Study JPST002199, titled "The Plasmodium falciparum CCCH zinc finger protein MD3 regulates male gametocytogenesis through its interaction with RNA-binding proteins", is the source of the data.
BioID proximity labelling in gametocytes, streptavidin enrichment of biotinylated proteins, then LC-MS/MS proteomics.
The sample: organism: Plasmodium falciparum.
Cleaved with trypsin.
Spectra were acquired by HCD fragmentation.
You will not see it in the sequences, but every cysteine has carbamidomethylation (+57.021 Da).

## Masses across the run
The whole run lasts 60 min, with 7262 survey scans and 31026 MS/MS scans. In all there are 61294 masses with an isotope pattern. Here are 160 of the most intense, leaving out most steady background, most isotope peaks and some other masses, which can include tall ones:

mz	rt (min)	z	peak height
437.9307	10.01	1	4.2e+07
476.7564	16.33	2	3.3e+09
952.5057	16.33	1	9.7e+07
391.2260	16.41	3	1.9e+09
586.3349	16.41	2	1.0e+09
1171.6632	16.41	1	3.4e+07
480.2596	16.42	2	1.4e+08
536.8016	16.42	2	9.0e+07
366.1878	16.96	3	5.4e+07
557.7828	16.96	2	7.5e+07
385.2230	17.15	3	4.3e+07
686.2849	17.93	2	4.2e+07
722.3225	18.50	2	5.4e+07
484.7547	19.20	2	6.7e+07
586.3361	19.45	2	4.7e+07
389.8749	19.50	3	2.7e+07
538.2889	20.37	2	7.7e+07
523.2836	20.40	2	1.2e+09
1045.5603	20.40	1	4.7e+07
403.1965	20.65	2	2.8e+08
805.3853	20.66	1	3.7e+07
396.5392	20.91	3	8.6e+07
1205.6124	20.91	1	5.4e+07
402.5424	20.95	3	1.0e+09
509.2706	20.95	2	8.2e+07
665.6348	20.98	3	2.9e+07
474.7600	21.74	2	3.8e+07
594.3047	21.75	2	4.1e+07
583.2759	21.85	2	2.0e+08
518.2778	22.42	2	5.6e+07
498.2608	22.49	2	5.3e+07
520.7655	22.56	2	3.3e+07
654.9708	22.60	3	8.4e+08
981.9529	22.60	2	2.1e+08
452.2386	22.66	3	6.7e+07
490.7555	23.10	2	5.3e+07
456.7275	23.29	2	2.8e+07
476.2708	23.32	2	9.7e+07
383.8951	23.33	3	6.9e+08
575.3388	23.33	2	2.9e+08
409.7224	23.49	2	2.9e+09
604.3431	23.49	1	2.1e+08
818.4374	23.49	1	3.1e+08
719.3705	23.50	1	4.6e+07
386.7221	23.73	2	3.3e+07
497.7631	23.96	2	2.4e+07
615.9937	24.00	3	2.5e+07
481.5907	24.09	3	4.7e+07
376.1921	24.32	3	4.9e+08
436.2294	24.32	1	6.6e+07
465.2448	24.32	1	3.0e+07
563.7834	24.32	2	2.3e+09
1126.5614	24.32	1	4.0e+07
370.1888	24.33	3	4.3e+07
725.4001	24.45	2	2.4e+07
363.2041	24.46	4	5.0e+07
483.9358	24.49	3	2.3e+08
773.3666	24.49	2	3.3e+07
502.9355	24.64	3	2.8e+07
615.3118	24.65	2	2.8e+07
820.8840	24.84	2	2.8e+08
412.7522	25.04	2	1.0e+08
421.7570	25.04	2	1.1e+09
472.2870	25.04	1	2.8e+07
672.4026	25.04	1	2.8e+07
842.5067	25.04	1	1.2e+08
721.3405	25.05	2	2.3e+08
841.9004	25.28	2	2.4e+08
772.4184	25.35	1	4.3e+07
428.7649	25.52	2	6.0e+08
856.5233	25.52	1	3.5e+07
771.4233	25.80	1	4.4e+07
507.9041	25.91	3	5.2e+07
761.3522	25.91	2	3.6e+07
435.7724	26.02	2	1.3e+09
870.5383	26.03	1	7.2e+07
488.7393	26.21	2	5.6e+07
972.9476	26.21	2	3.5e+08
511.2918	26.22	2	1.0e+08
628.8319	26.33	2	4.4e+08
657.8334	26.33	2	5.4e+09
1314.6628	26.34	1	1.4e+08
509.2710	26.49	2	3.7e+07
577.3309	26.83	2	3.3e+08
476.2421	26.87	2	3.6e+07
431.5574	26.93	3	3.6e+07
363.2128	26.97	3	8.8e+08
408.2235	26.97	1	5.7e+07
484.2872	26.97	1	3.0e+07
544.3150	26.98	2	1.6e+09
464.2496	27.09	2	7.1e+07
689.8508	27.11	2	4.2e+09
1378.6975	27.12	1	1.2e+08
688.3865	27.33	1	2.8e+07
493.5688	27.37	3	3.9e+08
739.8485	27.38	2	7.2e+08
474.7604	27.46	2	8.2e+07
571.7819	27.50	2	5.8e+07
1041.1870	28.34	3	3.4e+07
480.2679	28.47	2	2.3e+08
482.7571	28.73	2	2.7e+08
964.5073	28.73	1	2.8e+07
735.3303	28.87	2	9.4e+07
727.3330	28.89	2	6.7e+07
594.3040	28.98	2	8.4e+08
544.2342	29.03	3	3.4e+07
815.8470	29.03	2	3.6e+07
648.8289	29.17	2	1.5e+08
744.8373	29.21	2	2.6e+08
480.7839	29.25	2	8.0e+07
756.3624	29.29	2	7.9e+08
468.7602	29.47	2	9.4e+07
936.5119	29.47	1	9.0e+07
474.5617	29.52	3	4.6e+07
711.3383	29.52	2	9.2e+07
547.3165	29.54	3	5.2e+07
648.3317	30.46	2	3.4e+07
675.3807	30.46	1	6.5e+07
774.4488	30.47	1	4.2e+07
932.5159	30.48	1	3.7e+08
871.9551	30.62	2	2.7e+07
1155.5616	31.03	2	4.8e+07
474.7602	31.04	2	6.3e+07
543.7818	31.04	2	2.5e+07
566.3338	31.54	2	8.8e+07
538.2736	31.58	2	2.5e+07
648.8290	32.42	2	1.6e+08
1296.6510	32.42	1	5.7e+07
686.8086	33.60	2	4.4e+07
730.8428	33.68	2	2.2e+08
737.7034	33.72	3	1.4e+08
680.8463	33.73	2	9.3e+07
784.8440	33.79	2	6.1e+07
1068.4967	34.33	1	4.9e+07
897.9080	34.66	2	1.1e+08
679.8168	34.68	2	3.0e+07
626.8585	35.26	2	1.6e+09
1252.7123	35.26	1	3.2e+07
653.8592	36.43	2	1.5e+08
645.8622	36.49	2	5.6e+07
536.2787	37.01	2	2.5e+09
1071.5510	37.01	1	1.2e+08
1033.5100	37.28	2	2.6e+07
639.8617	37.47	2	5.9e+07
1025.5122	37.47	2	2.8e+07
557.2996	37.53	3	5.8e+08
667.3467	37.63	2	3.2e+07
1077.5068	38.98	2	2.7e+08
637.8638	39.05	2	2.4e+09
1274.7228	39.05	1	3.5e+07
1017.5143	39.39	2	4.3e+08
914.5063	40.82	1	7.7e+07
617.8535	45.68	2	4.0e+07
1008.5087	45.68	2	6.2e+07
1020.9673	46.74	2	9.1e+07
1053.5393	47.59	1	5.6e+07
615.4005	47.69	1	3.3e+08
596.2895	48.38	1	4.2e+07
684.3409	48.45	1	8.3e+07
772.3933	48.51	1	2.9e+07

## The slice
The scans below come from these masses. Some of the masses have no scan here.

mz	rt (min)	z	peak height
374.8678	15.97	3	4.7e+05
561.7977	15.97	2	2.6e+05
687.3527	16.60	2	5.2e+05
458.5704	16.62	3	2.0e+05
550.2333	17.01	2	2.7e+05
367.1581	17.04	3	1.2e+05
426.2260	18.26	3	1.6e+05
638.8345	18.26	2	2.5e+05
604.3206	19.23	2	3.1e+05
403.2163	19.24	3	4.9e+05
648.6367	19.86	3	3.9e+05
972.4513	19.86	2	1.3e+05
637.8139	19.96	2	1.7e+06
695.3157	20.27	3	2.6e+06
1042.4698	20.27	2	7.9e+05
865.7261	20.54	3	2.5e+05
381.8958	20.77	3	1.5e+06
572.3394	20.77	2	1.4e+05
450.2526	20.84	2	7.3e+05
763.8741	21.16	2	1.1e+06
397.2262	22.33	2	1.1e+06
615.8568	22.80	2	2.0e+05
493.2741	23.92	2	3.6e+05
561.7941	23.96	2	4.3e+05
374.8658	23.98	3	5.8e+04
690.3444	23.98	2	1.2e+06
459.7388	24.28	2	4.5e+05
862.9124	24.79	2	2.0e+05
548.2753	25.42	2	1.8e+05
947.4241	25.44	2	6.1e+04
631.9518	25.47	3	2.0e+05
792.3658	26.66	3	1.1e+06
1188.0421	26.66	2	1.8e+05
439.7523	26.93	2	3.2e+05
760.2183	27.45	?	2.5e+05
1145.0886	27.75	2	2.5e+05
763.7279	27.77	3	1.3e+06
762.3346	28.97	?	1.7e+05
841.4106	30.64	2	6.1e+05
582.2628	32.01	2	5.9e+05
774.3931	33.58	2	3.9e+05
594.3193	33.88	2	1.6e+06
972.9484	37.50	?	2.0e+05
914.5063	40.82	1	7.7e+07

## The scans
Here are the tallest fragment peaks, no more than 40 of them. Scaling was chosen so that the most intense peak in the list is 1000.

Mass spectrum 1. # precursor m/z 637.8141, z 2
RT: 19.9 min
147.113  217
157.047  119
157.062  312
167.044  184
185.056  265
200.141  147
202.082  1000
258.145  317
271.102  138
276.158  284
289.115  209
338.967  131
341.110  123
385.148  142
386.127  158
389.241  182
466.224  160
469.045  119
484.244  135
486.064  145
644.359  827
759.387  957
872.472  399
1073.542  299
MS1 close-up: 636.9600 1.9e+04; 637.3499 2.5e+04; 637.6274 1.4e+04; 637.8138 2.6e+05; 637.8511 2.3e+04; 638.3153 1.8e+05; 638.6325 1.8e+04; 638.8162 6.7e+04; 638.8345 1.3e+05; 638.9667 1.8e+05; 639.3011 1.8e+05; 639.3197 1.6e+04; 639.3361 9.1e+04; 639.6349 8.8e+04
Candidates, best first:
- SNSNIDGPTIEK (prob. 99%)
Annotated peaks: [(147.113, "y1"), (276.158, "y2"), (389.241, "y3"), (644.359, "y6"), (759.387, "y7"), (872.472, "y8"), (1073.542, "y10"), (202.082, "b2"), (289.115, "b3"), (258.145, "y2-H2O"), (185.056, "b2-NH3"), (271.102, "b3-H2O"), (385.148, "b4-H2O"), (386.127, "b4-NH3")]

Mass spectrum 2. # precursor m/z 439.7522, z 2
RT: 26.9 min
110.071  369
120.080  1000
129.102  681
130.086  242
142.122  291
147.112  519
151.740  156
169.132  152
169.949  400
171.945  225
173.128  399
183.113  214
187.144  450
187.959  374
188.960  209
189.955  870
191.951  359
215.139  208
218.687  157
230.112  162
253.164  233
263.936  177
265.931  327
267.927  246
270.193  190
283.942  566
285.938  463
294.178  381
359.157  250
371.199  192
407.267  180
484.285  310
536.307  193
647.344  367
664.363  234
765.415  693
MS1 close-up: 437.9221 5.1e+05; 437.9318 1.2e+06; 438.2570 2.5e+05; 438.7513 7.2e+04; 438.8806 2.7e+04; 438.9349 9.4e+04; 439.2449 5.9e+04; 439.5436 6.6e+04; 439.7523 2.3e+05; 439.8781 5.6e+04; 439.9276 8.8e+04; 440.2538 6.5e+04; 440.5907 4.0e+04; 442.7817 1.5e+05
Candidates, best first:
- LTQELFK (prob. 99%)
Annotated peaks: [(147.112, "y1"), (294.178, "y2"), (407.267, "y3"), (536.307, "y4"), (664.363, "y5"), (765.415, "y6"), (215.139, "b2"), (129.102, "y1-H2O"), (130.086, "y1-NH3"), (647.344, "y5-NH3"), (187.144, "a2"), (359.157, "internal TQE"), (120.080, "immonium F")]

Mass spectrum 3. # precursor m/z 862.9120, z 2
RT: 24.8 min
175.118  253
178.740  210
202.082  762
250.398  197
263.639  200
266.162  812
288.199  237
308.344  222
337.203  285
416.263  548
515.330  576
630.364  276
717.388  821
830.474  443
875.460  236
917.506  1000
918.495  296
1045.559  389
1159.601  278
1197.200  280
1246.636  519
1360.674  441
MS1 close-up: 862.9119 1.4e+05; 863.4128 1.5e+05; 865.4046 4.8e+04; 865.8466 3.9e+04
Candidates, best first:
- SNYNSNQSISDVQIR (prob. 99%)
Annotated peaks: [(175.118, "y1"), (288.199, "y2"), (416.263, "y3"), (515.330, "y4"), (630.364, "y5"), (717.388, "y6"), (830.474, "y7"), (917.506, "y8"), (1045.559, "y9"), (1159.601, "y10"), (1246.636, "y11"), (1360.674, "y12"), (202.082, "b2")]

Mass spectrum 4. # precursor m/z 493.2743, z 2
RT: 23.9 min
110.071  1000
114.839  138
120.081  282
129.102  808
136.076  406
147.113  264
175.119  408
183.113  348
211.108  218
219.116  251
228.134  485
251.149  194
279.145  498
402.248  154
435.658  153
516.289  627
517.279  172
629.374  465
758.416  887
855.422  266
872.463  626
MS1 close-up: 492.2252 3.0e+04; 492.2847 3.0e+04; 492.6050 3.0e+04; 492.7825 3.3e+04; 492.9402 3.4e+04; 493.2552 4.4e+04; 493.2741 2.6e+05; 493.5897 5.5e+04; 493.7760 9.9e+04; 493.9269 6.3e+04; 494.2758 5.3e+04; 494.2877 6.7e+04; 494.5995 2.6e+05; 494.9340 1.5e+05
Candidates, best first:
- LNELNNLR (prob. 99%)
Annotated peaks: [(175.119, "y1"), (402.248, "y3"), (516.289, "y4"), (629.374, "y5"), (758.416, "y6"), (872.463, "y7"), (228.134, "b2"), (211.108, "b2-NH3")]

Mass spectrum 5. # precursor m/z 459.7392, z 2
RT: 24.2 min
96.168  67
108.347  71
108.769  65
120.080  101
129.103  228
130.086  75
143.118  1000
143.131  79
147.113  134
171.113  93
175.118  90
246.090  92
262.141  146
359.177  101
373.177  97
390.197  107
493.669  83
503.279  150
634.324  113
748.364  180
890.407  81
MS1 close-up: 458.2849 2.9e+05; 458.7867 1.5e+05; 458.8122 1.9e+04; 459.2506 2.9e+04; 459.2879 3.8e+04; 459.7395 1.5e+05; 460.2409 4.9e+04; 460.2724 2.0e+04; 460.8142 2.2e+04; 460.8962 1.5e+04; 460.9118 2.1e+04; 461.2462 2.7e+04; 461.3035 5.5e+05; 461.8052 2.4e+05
Candidates, best first:
- GINMLQDK (prob. 99%)
Annotated peaks: [(147.113, "y1"), (262.141, "y2"), (390.197, "y3"), (503.279, "y4"), (634.324, "y5"), (748.364, "y6"), (171.113, "b2"), (129.103, "y1-H2O"), (130.086, "y1-NH3"), (373.177, "y3-NH3"), (143.118, "a2"), (246.090, "internal NM"), (359.177, "internal INM")]

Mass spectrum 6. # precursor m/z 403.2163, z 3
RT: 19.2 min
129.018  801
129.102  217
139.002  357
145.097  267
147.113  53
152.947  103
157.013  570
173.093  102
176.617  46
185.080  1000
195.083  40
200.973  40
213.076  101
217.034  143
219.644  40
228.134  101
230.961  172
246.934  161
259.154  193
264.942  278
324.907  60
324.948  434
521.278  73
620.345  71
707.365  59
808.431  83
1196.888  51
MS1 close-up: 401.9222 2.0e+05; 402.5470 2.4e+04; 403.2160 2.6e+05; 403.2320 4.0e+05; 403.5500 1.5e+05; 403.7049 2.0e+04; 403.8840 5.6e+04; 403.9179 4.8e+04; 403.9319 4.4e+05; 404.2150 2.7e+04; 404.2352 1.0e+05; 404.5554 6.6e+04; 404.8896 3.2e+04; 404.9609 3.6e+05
Candidates, best first:
- TALNTSVDMKK (prob. 90%)
Annotated peaks: [(147.113, "y1"), (521.278, "y4"), (620.345, "y5"), (707.365, "y6"), (808.431, "y7"), (173.093, "b2"), (129.102, "y1-H2O"), (145.097, "a2")]

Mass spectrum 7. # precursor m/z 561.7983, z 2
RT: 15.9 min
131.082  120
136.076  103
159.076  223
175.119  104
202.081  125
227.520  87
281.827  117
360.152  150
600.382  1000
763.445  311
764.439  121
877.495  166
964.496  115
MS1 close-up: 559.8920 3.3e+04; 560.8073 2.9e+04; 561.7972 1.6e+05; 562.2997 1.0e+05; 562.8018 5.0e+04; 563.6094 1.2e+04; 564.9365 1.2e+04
Candidates, best first:
- TGSNYPSKLR (prob. 99%)
Annotated peaks: [(175.119, "y1"), (600.382, "y5"), (763.445, "y6"), (877.495, "y7"), (159.076, "b2"), (360.152, "b4"), (131.082, "a2"), (202.081, "internal SN"), (136.076, "immonium Y")]

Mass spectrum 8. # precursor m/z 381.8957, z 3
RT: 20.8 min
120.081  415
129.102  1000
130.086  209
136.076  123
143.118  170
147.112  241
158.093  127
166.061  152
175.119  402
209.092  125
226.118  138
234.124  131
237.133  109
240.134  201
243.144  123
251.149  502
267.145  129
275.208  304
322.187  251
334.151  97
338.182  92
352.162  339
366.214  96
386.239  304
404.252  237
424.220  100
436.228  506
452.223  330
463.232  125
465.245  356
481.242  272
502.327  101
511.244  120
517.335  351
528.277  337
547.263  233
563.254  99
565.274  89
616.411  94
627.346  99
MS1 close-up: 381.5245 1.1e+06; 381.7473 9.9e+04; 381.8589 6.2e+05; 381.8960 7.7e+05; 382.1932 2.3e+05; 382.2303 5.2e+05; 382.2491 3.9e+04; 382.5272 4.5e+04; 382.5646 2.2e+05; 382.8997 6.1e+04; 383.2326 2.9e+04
Candidates, best first:
- NKGLDVLEKK (prob. 99%)
Annotated peaks: [(147.112, "y1"), (275.208, "y2"), (404.252, "y3"), (517.335, "y4"), (616.411, "y5"), (366.214, "y6(2+)"), (243.144, "b2"), (528.277, "b5"), (627.346, "b6"), (129.102, "y1-H2O"), (130.086, "y1-NH3"), (386.239, "y3-H2O"), (226.118, "b2-NH3"), (511.244, "b5-NH3")]

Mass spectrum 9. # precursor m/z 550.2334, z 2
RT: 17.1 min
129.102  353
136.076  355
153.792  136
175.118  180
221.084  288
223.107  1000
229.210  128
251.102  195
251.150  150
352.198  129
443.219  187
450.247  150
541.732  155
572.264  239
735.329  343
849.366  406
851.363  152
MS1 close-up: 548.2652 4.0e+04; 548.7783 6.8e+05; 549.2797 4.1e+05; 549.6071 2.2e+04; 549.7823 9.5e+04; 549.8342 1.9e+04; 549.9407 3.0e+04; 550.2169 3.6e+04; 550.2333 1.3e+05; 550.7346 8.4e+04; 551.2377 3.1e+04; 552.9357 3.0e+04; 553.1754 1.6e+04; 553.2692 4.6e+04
Candidates, best first:
- SYNYEHMR (prob. 99%)
Annotated peaks: [(175.118, "y1"), (443.219, "y3"), (572.264, "y4"), (735.329, "y5"), (849.366, "y6"), (251.102, "b2"), (223.107, "a2"), (541.732, "precursor-NH3(2+)"), (136.076, "immonium Y")]

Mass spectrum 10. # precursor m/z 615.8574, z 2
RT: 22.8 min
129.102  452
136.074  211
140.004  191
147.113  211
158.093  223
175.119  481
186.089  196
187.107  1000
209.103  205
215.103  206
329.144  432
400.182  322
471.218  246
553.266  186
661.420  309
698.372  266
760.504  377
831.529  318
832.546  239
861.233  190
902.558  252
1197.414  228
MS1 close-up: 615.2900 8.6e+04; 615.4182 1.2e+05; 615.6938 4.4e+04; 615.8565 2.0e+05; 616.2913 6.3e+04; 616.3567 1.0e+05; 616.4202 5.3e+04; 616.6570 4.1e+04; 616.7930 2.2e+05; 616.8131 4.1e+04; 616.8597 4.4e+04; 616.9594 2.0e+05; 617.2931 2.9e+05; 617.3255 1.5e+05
Candidates, best first:
- DVNAAVATIKTK (prob. 99%)
Annotated peaks: [(147.113, "y1"), (661.420, "y6"), (760.504, "y7"), (831.529, "y8"), (902.558, "y9"), (215.103, "b2"), (329.144, "b3"), (400.182, "b4"), (471.218, "b5"), (129.102, "y1-H2O"), (553.266, "b6-NH3"), (187.107, "a2")]

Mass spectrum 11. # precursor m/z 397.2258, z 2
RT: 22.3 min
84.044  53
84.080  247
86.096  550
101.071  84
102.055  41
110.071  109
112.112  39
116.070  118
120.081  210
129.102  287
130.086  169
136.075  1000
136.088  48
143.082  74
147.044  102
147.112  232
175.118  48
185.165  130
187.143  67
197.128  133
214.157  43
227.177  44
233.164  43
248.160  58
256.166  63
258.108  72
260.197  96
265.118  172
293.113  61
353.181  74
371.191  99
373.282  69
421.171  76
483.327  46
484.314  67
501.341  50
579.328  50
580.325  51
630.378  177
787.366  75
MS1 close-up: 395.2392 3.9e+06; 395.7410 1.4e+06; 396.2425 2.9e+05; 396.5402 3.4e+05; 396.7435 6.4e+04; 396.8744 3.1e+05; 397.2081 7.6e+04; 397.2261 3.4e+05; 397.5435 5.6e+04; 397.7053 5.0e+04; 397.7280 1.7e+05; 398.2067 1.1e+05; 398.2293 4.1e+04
Candidates, best first:
- YEGALIK (prob. 80%)
- none of these (prob. 20%)
Annotated peaks: [(147.112, "y1"), (260.197, "y2"), (373.282, "y3"), (501.341, "y5"), (630.378, "y6"), (293.113, "b2"), (421.171, "b4"), (129.102, "y1-H2O"), (130.086, "y1-NH3"), (484.314, "y5-NH3"), (265.118, "a2"), (227.177, "internal LI"), (258.108, "internal EGA"), (371.191, "internal EGAL"), (84.044, "immonium E-H2O"), (84.080, "immonium K-NH3"), (86.096, "immonium L/I"), (102.055, "immonium E"), (136.075, "immonium Y")]

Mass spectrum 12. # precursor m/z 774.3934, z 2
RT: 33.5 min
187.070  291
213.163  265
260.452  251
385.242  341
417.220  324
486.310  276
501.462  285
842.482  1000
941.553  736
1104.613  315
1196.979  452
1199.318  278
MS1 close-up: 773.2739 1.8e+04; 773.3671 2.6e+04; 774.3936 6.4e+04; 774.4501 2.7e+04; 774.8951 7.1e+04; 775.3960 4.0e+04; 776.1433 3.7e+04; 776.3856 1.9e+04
Candidates, best first:
- GEEQYVQALINQR (prob. 90%)
Annotated peaks: [(417.220, "y3"), (842.482, "y7"), (941.553, "y8"), (1104.613, "y9"), (187.070, "b2")]

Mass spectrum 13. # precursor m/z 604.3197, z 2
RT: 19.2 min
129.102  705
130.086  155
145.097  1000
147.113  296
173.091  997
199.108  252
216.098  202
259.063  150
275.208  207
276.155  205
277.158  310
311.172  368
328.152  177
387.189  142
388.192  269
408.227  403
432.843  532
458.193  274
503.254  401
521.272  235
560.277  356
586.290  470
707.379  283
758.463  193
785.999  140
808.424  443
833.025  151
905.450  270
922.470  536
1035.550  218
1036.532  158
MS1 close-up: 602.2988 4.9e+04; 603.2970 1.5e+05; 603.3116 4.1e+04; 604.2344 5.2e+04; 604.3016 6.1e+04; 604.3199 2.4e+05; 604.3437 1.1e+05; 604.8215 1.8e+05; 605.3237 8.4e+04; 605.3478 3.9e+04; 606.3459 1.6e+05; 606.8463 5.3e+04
Same neutral mass as scan 6, in a different charge state and at about the same time. Recurring here: scan 6's b2, y1, y4, y6 and y7.
Candidates, best first:
- TALNTSVDMKK (prob. 99%)
Annotated peaks: [(147.113, "y1"), (275.208, "y2"), (521.272, "y4"), (707.379, "y6"), (808.424, "y7"), (922.470, "y8"), (1035.550, "y9"), (173.091, "b2"), (129.102, "y1-H2O"), (130.086, "y1-NH3"), (905.450, "y8-NH3"), (145.097, "a2"), (216.098, "internal NT")]

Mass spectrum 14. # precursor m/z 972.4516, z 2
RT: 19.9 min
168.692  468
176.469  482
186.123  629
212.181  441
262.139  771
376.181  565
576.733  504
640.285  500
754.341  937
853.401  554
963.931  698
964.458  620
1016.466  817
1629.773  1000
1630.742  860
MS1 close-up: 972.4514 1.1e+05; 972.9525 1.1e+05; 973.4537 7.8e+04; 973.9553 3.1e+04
Candidates, best first:
- EGKPSENSVYVNTYNDK (prob. 90%)
Annotated peaks: [(262.139, "y2"), (376.181, "y3"), (640.285, "y5"), (754.341, "y6"), (853.401, "y7"), (1016.466, "y8"), (963.931, "precursor-NH3(2+)"), (186.123, "internal GK")]

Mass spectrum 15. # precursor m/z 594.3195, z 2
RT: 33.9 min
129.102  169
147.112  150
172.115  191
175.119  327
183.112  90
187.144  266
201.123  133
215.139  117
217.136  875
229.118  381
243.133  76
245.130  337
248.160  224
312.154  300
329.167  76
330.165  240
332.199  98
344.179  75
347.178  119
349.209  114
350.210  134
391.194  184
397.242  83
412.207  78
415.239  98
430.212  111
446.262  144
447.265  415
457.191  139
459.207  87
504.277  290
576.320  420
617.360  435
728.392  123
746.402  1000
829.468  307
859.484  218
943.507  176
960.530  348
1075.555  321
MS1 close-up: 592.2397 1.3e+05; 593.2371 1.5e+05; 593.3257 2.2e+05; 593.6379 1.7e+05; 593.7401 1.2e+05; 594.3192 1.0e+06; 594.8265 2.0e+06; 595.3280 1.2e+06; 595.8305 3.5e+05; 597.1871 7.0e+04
Candidates, best first:
- MLNPTEEILK (prob. 90%)
Annotated peaks: [(147.112, "y1"), (829.468, "y7"), (415.239, "y7(2+)"), (943.507, "y8"), (245.130, "b2"), (129.102, "y1-H2O"), (217.136, "a2"), (457.191, "internal PTEE")]
Looks chimeric with: IDTIEIITDR [z=2] - y1 175.119, b2 229.118, b3 330.165, y3 391.194, y4 504.277, y5 617.360, y6 746.402, y7 859.484, y8 960.530, y9 1075.555

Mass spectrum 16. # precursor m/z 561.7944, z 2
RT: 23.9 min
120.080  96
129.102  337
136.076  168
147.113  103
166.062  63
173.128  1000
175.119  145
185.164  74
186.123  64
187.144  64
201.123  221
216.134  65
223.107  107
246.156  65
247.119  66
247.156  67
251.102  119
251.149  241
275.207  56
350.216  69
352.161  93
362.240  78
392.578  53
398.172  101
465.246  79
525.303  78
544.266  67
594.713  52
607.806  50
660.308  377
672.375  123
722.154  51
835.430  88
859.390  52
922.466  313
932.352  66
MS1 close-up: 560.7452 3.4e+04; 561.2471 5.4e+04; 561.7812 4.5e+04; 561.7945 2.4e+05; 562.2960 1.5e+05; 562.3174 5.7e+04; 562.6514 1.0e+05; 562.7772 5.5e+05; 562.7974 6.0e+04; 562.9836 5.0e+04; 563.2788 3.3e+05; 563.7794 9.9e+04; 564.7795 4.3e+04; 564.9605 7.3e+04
Candidates, best first:
- SLSYFYSKK (prob. 99%)
Annotated peaks: [(147.113, "y1"), (275.207, "y2"), (362.240, "y3"), (525.303, "y4"), (672.375, "y5"), (835.430, "y6"), (922.466, "y7"), (201.123, "b2"), (129.102, "y1-H2O"), (173.128, "a2"), (216.134, "internal SK"), (223.107, "internal SY-CO"), (251.102, "internal SY"), (398.172, "internal SYF"), (120.080, "immonium F"), (136.076, "immonium Y")]

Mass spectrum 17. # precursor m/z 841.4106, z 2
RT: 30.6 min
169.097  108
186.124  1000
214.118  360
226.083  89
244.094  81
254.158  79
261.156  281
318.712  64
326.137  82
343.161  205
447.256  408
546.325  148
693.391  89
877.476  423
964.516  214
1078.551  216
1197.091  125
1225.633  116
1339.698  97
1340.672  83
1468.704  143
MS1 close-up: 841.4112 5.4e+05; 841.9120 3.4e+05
Candidates, best first:
- NVENFNSPSFVSVNK (prob. 99%)
Annotated peaks: [(261.156, "y2"), (447.256, "y4"), (546.325, "y5"), (693.391, "y6"), (877.476, "y8"), (964.516, "y9"), (1078.551, "y10"), (1225.633, "y11"), (1468.704, "y13"), (214.118, "b2"), (343.161, "b3"), (326.137, "b3-NH3"), (186.124, "a2"), (226.083, "internal EN-H2O"), (244.094, "internal EN")]

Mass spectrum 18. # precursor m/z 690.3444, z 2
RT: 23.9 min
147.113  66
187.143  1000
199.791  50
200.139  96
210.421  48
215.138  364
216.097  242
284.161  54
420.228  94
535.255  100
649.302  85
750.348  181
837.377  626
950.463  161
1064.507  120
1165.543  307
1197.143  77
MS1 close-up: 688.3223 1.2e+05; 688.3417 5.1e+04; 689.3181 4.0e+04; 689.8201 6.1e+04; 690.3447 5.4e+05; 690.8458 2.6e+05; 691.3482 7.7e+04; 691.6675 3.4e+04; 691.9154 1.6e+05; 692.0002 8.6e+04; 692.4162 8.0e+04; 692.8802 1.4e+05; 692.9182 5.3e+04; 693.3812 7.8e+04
Candidates, best first:
- TITNISTNDCIK (prob. 99%)
Annotated peaks: [(147.113, "y1"), (420.228, "y3"), (535.255, "y4"), (649.302, "y5"), (750.348, "y6"), (837.377, "y7"), (950.463, "y8"), (1064.507, "y9"), (215.138, "b2"), (187.143, "a2"), (216.097, "internal TN")]

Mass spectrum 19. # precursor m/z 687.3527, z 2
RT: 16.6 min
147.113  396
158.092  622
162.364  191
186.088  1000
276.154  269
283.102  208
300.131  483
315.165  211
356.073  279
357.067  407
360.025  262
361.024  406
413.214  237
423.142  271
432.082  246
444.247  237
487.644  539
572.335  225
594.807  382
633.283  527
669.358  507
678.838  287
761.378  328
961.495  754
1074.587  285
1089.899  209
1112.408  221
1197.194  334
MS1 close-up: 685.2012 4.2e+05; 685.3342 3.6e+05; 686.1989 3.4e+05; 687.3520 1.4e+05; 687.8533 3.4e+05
Candidates, best first:
- NANLSLKNNEEK (prob. 99%)
Annotated peaks: [(147.113, "y1"), (276.154, "y2"), (633.283, "y5"), (761.378, "y6"), (961.495, "y8"), (1074.587, "y9"), (594.807, "y10(2+)"), (186.088, "b2"), (300.131, "b3"), (413.214, "b4"), (283.102, "b3-NH3"), (158.092, "a2"), (678.838, "precursor-NH3(2+)"), (315.165, "internal NLS")]

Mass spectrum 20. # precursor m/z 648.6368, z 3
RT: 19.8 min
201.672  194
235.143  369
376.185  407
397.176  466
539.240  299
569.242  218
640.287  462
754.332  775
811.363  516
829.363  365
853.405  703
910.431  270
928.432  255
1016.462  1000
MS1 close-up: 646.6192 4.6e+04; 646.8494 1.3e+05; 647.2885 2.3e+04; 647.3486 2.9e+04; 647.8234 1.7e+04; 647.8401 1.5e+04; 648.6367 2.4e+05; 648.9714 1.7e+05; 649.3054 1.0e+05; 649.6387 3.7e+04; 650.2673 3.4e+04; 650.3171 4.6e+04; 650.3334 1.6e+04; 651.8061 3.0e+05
The same neutral mass as scan 14, in a different charge state and at about the same time. Shared peaks include that scan's y3, y5, y6, y7 and y8.
Candidates, best first:
- EGKPSENSVYVNTYNDK (prob. 90%)
Annotated peaks: [(376.185, "y3"), (539.240, "y4"), (640.287, "y5"), (754.332, "y6"), (853.405, "y7"), (1016.462, "y8"), (829.363, "b8"), (928.432, "b9"), (811.363, "b8-H2O"), (910.431, "b9-H2O")]

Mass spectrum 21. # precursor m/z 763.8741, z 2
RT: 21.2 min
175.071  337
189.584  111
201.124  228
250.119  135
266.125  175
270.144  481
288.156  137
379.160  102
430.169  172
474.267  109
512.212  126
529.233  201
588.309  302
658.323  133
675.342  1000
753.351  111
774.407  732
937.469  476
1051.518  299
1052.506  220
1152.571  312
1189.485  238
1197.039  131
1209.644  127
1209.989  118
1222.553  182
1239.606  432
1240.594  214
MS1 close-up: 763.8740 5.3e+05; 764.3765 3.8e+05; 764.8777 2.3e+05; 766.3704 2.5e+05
Candidates, best first:
- SSISTNYVSNNNVK (prob. 99%)
Annotated peaks: [(474.267, "y4"), (588.309, "y5"), (675.342, "y6"), (774.407, "y7"), (937.469, "y8"), (1051.518, "y9"), (1152.571, "y10"), (1239.606, "y11"), (175.071, "b2"), (288.156, "b3"), (753.351, "b7"), (658.323, "y6-NH3"), (270.144, "b3-H2O"), (201.124, "internal SI"), (379.160, "internal TNY"), (430.169, "internal SNNN")]

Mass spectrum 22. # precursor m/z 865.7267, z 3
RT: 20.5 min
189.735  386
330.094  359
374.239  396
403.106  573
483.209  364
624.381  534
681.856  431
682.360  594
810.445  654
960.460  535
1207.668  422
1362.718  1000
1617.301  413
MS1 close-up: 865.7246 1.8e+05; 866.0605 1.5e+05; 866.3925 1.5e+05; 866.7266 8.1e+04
Candidates, best first:
- GDDDSAVNNNGSSPVNNQGEHIQVK (prob. 60%)
- none of these (prob. 40%)
Annotated peaks: [(374.239, "y3"), (624.381, "y5"), (810.445, "y7"), (1362.718, "y12"), (681.856, "y12(2+)"), (403.106, "b4"), (682.360, "y12(2+) isotope")]

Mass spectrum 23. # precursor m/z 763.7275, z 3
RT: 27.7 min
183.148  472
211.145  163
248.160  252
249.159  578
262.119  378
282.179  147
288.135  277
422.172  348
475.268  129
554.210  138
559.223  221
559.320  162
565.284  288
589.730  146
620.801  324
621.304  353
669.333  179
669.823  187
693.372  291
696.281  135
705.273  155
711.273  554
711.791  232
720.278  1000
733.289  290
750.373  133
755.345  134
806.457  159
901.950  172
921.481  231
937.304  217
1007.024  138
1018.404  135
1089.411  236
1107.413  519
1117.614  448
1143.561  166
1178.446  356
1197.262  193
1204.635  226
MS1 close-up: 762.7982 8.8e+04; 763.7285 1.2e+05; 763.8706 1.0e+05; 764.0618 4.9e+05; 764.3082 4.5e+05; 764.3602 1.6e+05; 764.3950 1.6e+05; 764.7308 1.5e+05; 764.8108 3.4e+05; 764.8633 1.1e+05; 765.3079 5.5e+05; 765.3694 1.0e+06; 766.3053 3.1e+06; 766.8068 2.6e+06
Candidates, best first:
- LYPIANGNNQSPVDIKTSETK (prob. 90%)
Annotated peaks: [(248.160, "y2"), (565.284, "y5"), (693.372, "y6"), (806.457, "y7"), (921.481, "y8"), (1117.614, "y10"), (559.320, "y10(2+)"), (1204.635, "y11"), (901.950, "y17(2+)"), (1007.024, "y19(2+)"), (249.159, "a2"), (282.179, "internal PIA")]

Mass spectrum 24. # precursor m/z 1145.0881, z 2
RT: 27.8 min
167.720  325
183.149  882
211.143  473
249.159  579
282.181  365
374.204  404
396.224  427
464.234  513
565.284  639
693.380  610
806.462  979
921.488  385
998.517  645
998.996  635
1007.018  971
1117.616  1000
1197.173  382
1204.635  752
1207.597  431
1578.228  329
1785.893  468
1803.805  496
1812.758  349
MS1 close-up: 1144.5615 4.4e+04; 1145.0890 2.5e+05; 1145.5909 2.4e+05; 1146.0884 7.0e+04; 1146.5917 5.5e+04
Same neutral mass as scan 23, in a different charge state and at about the same time. Recurring here: scan 23's y5, y6, y7, y8, y10, y11 and y19(2+).
Candidates, best first:
- LYPIANGNNQSPVDIKTSETK (prob. 90%)
Annotated peaks: [(464.234, "y4"), (565.284, "y5"), (693.380, "y6"), (806.462, "y7"), (921.488, "y8"), (1117.616, "y10"), (1204.635, "y11"), (1007.018, "y19(2+)"), (374.204, "b3"), (998.517, "y19-NH3(2+)"), (249.159, "a2"), (183.149, "internal PI-CO"), (211.143, "internal PI"), (282.181, "internal PIA"), (396.224, "internal PIAN")]

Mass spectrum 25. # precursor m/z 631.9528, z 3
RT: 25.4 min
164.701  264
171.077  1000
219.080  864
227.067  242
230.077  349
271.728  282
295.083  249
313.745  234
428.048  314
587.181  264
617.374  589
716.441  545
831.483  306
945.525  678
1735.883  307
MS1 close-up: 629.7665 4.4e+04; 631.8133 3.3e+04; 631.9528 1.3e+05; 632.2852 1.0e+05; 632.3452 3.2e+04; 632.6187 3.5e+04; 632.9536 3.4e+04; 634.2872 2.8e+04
Candidates, best first:
- DMQDDNMVNDVSINRK (prob. 90%)
Annotated peaks: [(617.374, "y5"), (716.441, "y6"), (831.483, "y7"), (945.525, "y8"), (587.181, "b5-H2O"), (219.080, "a2"), (230.077, "internal DN")]

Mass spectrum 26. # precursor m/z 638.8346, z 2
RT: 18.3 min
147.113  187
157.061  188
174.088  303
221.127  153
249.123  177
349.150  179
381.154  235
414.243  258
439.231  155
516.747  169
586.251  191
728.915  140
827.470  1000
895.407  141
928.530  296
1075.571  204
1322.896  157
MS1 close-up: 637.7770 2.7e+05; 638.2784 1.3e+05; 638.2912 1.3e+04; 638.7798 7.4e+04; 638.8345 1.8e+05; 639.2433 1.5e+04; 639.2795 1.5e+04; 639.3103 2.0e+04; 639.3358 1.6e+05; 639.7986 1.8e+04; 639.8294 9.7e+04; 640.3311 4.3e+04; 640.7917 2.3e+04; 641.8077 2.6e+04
Candidates, best first:
- NSFTPNNLNKK (prob. 90%)
Annotated peaks: [(147.113, "y1"), (827.470, "y7"), (414.243, "y7(2+)"), (928.530, "y8"), (1075.571, "y9"), (349.150, "b3"), (174.088, "a2"), (221.127, "internal FT-CO"), (249.123, "internal FT"), (439.231, "internal PNNL")]

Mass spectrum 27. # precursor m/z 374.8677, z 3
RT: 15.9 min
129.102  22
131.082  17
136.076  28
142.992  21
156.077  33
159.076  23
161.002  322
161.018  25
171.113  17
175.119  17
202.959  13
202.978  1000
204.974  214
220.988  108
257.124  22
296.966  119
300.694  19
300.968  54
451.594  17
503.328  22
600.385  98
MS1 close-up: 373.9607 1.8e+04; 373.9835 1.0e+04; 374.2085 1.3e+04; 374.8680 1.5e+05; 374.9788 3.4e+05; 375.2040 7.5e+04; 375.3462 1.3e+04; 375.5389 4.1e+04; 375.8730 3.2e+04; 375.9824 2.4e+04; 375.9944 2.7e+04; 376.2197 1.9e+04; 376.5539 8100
Same neutral mass as scan 7, in a different charge state and at about the same time. The peaks in common include scan 7's b2, y1 and y5.
Candidates, best first:
- TGSNYPSKLR (prob. 90%)
Annotated peaks: [(175.119, "y1"), (503.328, "y4"), (600.385, "y5"), (300.694, "y5(2+)"), (159.076, "b2"), (131.082, "a2"), (136.076, "immonium Y")]

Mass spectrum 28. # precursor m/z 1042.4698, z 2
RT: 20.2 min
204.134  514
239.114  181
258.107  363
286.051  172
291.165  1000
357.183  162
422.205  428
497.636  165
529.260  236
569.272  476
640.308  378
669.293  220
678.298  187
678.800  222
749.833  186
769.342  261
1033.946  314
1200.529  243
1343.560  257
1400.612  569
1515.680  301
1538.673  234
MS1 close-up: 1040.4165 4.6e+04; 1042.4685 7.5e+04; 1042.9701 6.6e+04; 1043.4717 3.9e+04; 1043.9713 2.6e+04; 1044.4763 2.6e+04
Candidates, best first:
- SSTVATHGSQENSSAAFMSGK (prob. 90%)
Annotated peaks: [(204.134, "y2"), (291.165, "y3"), (422.205, "y4"), (569.272, "y5"), (640.308, "y6"), (1400.612, "y14"), (769.342, "y15(2+)"), (1515.680, "b16"), (258.107, "b3-H2O"), (357.183, "b4-H2O"), (529.260, "b6-H2O"), (678.298, "b14-H2O(2+)"), (749.833, "b16-NH3(2+)"), (1033.946, "precursor-NH3(2+)"), (239.114, "internal TH"), (678.800, "b14-H2O(2+) isotope")]

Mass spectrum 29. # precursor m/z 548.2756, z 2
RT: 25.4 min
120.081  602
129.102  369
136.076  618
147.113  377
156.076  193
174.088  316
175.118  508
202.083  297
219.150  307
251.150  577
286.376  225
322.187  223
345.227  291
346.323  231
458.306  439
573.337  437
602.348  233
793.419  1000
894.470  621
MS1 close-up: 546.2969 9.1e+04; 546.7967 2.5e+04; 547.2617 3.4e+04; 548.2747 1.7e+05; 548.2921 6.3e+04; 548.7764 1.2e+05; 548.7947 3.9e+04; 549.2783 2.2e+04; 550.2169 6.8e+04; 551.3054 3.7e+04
Candidates, best first: unknown

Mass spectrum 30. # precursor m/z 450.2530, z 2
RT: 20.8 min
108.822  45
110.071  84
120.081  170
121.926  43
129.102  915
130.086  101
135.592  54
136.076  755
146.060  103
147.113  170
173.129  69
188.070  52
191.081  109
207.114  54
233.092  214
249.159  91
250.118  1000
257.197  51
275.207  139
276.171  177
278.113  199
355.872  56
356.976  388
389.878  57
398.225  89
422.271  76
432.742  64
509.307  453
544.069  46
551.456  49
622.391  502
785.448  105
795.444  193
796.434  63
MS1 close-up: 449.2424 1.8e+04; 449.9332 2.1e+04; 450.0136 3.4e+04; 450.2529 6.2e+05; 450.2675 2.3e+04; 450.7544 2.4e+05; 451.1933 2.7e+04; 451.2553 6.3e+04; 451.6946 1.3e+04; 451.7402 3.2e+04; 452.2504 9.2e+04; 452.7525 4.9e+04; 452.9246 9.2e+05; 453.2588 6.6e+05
Candidates, best first:
- NYISFKK (prob. 99%)
Annotated peaks: [(147.113, "y1"), (275.207, "y2"), (422.271, "y3"), (509.307, "y4"), (622.391, "y5"), (785.448, "y6"), (278.113, "b2"), (129.102, "y1-H2O"), (130.086, "y1-NH3"), (257.197, "y2-H2O"), (250.118, "a2"), (276.171, "internal FK"), (120.081, "immonium F"), (136.076, "immonium Y")]

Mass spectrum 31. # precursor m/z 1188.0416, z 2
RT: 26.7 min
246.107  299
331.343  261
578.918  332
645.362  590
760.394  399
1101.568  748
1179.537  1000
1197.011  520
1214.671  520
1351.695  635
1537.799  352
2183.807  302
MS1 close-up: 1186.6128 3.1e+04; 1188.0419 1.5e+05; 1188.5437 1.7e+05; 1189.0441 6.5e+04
Candidates, best first:
- NSYNNNMGEHINNIDITAGQR (prob. 90%)
Annotated peaks: [(645.362, "y6"), (760.394, "y7"), (1101.568, "y10"), (1214.671, "y11"), (1351.695, "y12"), (1537.799, "y14"), (1179.537, "precursor-NH3(2+)")]

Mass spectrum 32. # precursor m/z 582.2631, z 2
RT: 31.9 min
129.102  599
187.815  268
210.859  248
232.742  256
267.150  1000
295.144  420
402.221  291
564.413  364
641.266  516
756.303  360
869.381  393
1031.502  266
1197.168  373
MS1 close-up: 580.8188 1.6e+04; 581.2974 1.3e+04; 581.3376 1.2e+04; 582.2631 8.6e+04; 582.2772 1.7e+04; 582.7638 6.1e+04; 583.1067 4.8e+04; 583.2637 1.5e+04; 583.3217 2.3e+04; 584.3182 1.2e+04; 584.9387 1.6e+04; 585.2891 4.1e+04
Candidates, best first:
- FFLDGYCNK (prob. 90%)
Annotated peaks: [(641.266, "y5"), (756.303, "y6"), (869.381, "y7"), (295.144, "b2"), (129.102, "y1-H2O"), (267.150, "a2")]

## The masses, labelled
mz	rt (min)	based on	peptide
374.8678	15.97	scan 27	TGSNYPSKLR
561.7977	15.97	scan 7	TGSNYPSKLR
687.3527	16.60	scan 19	NANLSLKNNEEK
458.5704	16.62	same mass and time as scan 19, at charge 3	NANLSLKNNEEK
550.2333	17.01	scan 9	SYNYEHMR
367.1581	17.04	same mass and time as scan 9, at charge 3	SYNYEHMR
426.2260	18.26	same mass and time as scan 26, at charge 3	NSFTPNNLNKK
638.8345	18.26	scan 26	NSFTPNNLNKK
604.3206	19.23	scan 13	TALNTSVDMKK
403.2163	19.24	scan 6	TALNTSVDMKK
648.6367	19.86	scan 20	EGKPSENSVYVNTYNDK
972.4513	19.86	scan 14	EGKPSENSVYVNTYNDK
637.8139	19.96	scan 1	SNSNIDGPTIEK
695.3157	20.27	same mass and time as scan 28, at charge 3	SSTVATHGSQENSSAAFMSGK
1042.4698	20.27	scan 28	SSTVATHGSQENSSAAFMSGK
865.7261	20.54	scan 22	GDDDSAVNNNGSSPVNNQGEHIQVK (uncertain)
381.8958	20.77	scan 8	NKGLDVLEKK
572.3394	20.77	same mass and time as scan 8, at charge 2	NKGLDVLEKK
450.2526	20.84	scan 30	NYISFKK
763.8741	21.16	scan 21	SSISTNYVSNNNVK
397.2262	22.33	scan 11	YEGALIK (uncertain)
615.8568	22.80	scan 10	DVNAAVATIKTK
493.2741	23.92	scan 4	LNELNNLR
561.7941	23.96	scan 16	SLSYFYSKK
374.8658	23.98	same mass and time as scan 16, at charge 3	SLSYFYSKK
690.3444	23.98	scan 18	TITNISTNDCIK
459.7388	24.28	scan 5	GINMLQDK
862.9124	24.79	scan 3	SNYNSNQSISDVQIR
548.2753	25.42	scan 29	unlabelled
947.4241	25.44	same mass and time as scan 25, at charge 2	DMQDDNMVNDVSINRK
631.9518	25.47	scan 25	DMQDDNMVNDVSINRK
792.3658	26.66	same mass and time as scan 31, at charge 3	NSYNNNMGEHINNIDITAGQR
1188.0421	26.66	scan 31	NSYNNNMGEHINNIDITAGQR
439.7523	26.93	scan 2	LTQELFK
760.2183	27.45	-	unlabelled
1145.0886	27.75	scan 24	LYPIANGNNQSPVDIKTSETK
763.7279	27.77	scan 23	LYPIANGNNQSPVDIKTSETK
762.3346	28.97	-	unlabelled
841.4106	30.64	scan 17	NVENFNSPSFVSVNK
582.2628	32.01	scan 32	FFLDGYCNK
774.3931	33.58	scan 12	GEEQYVQALINQR
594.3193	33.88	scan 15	MLNPTEEILK
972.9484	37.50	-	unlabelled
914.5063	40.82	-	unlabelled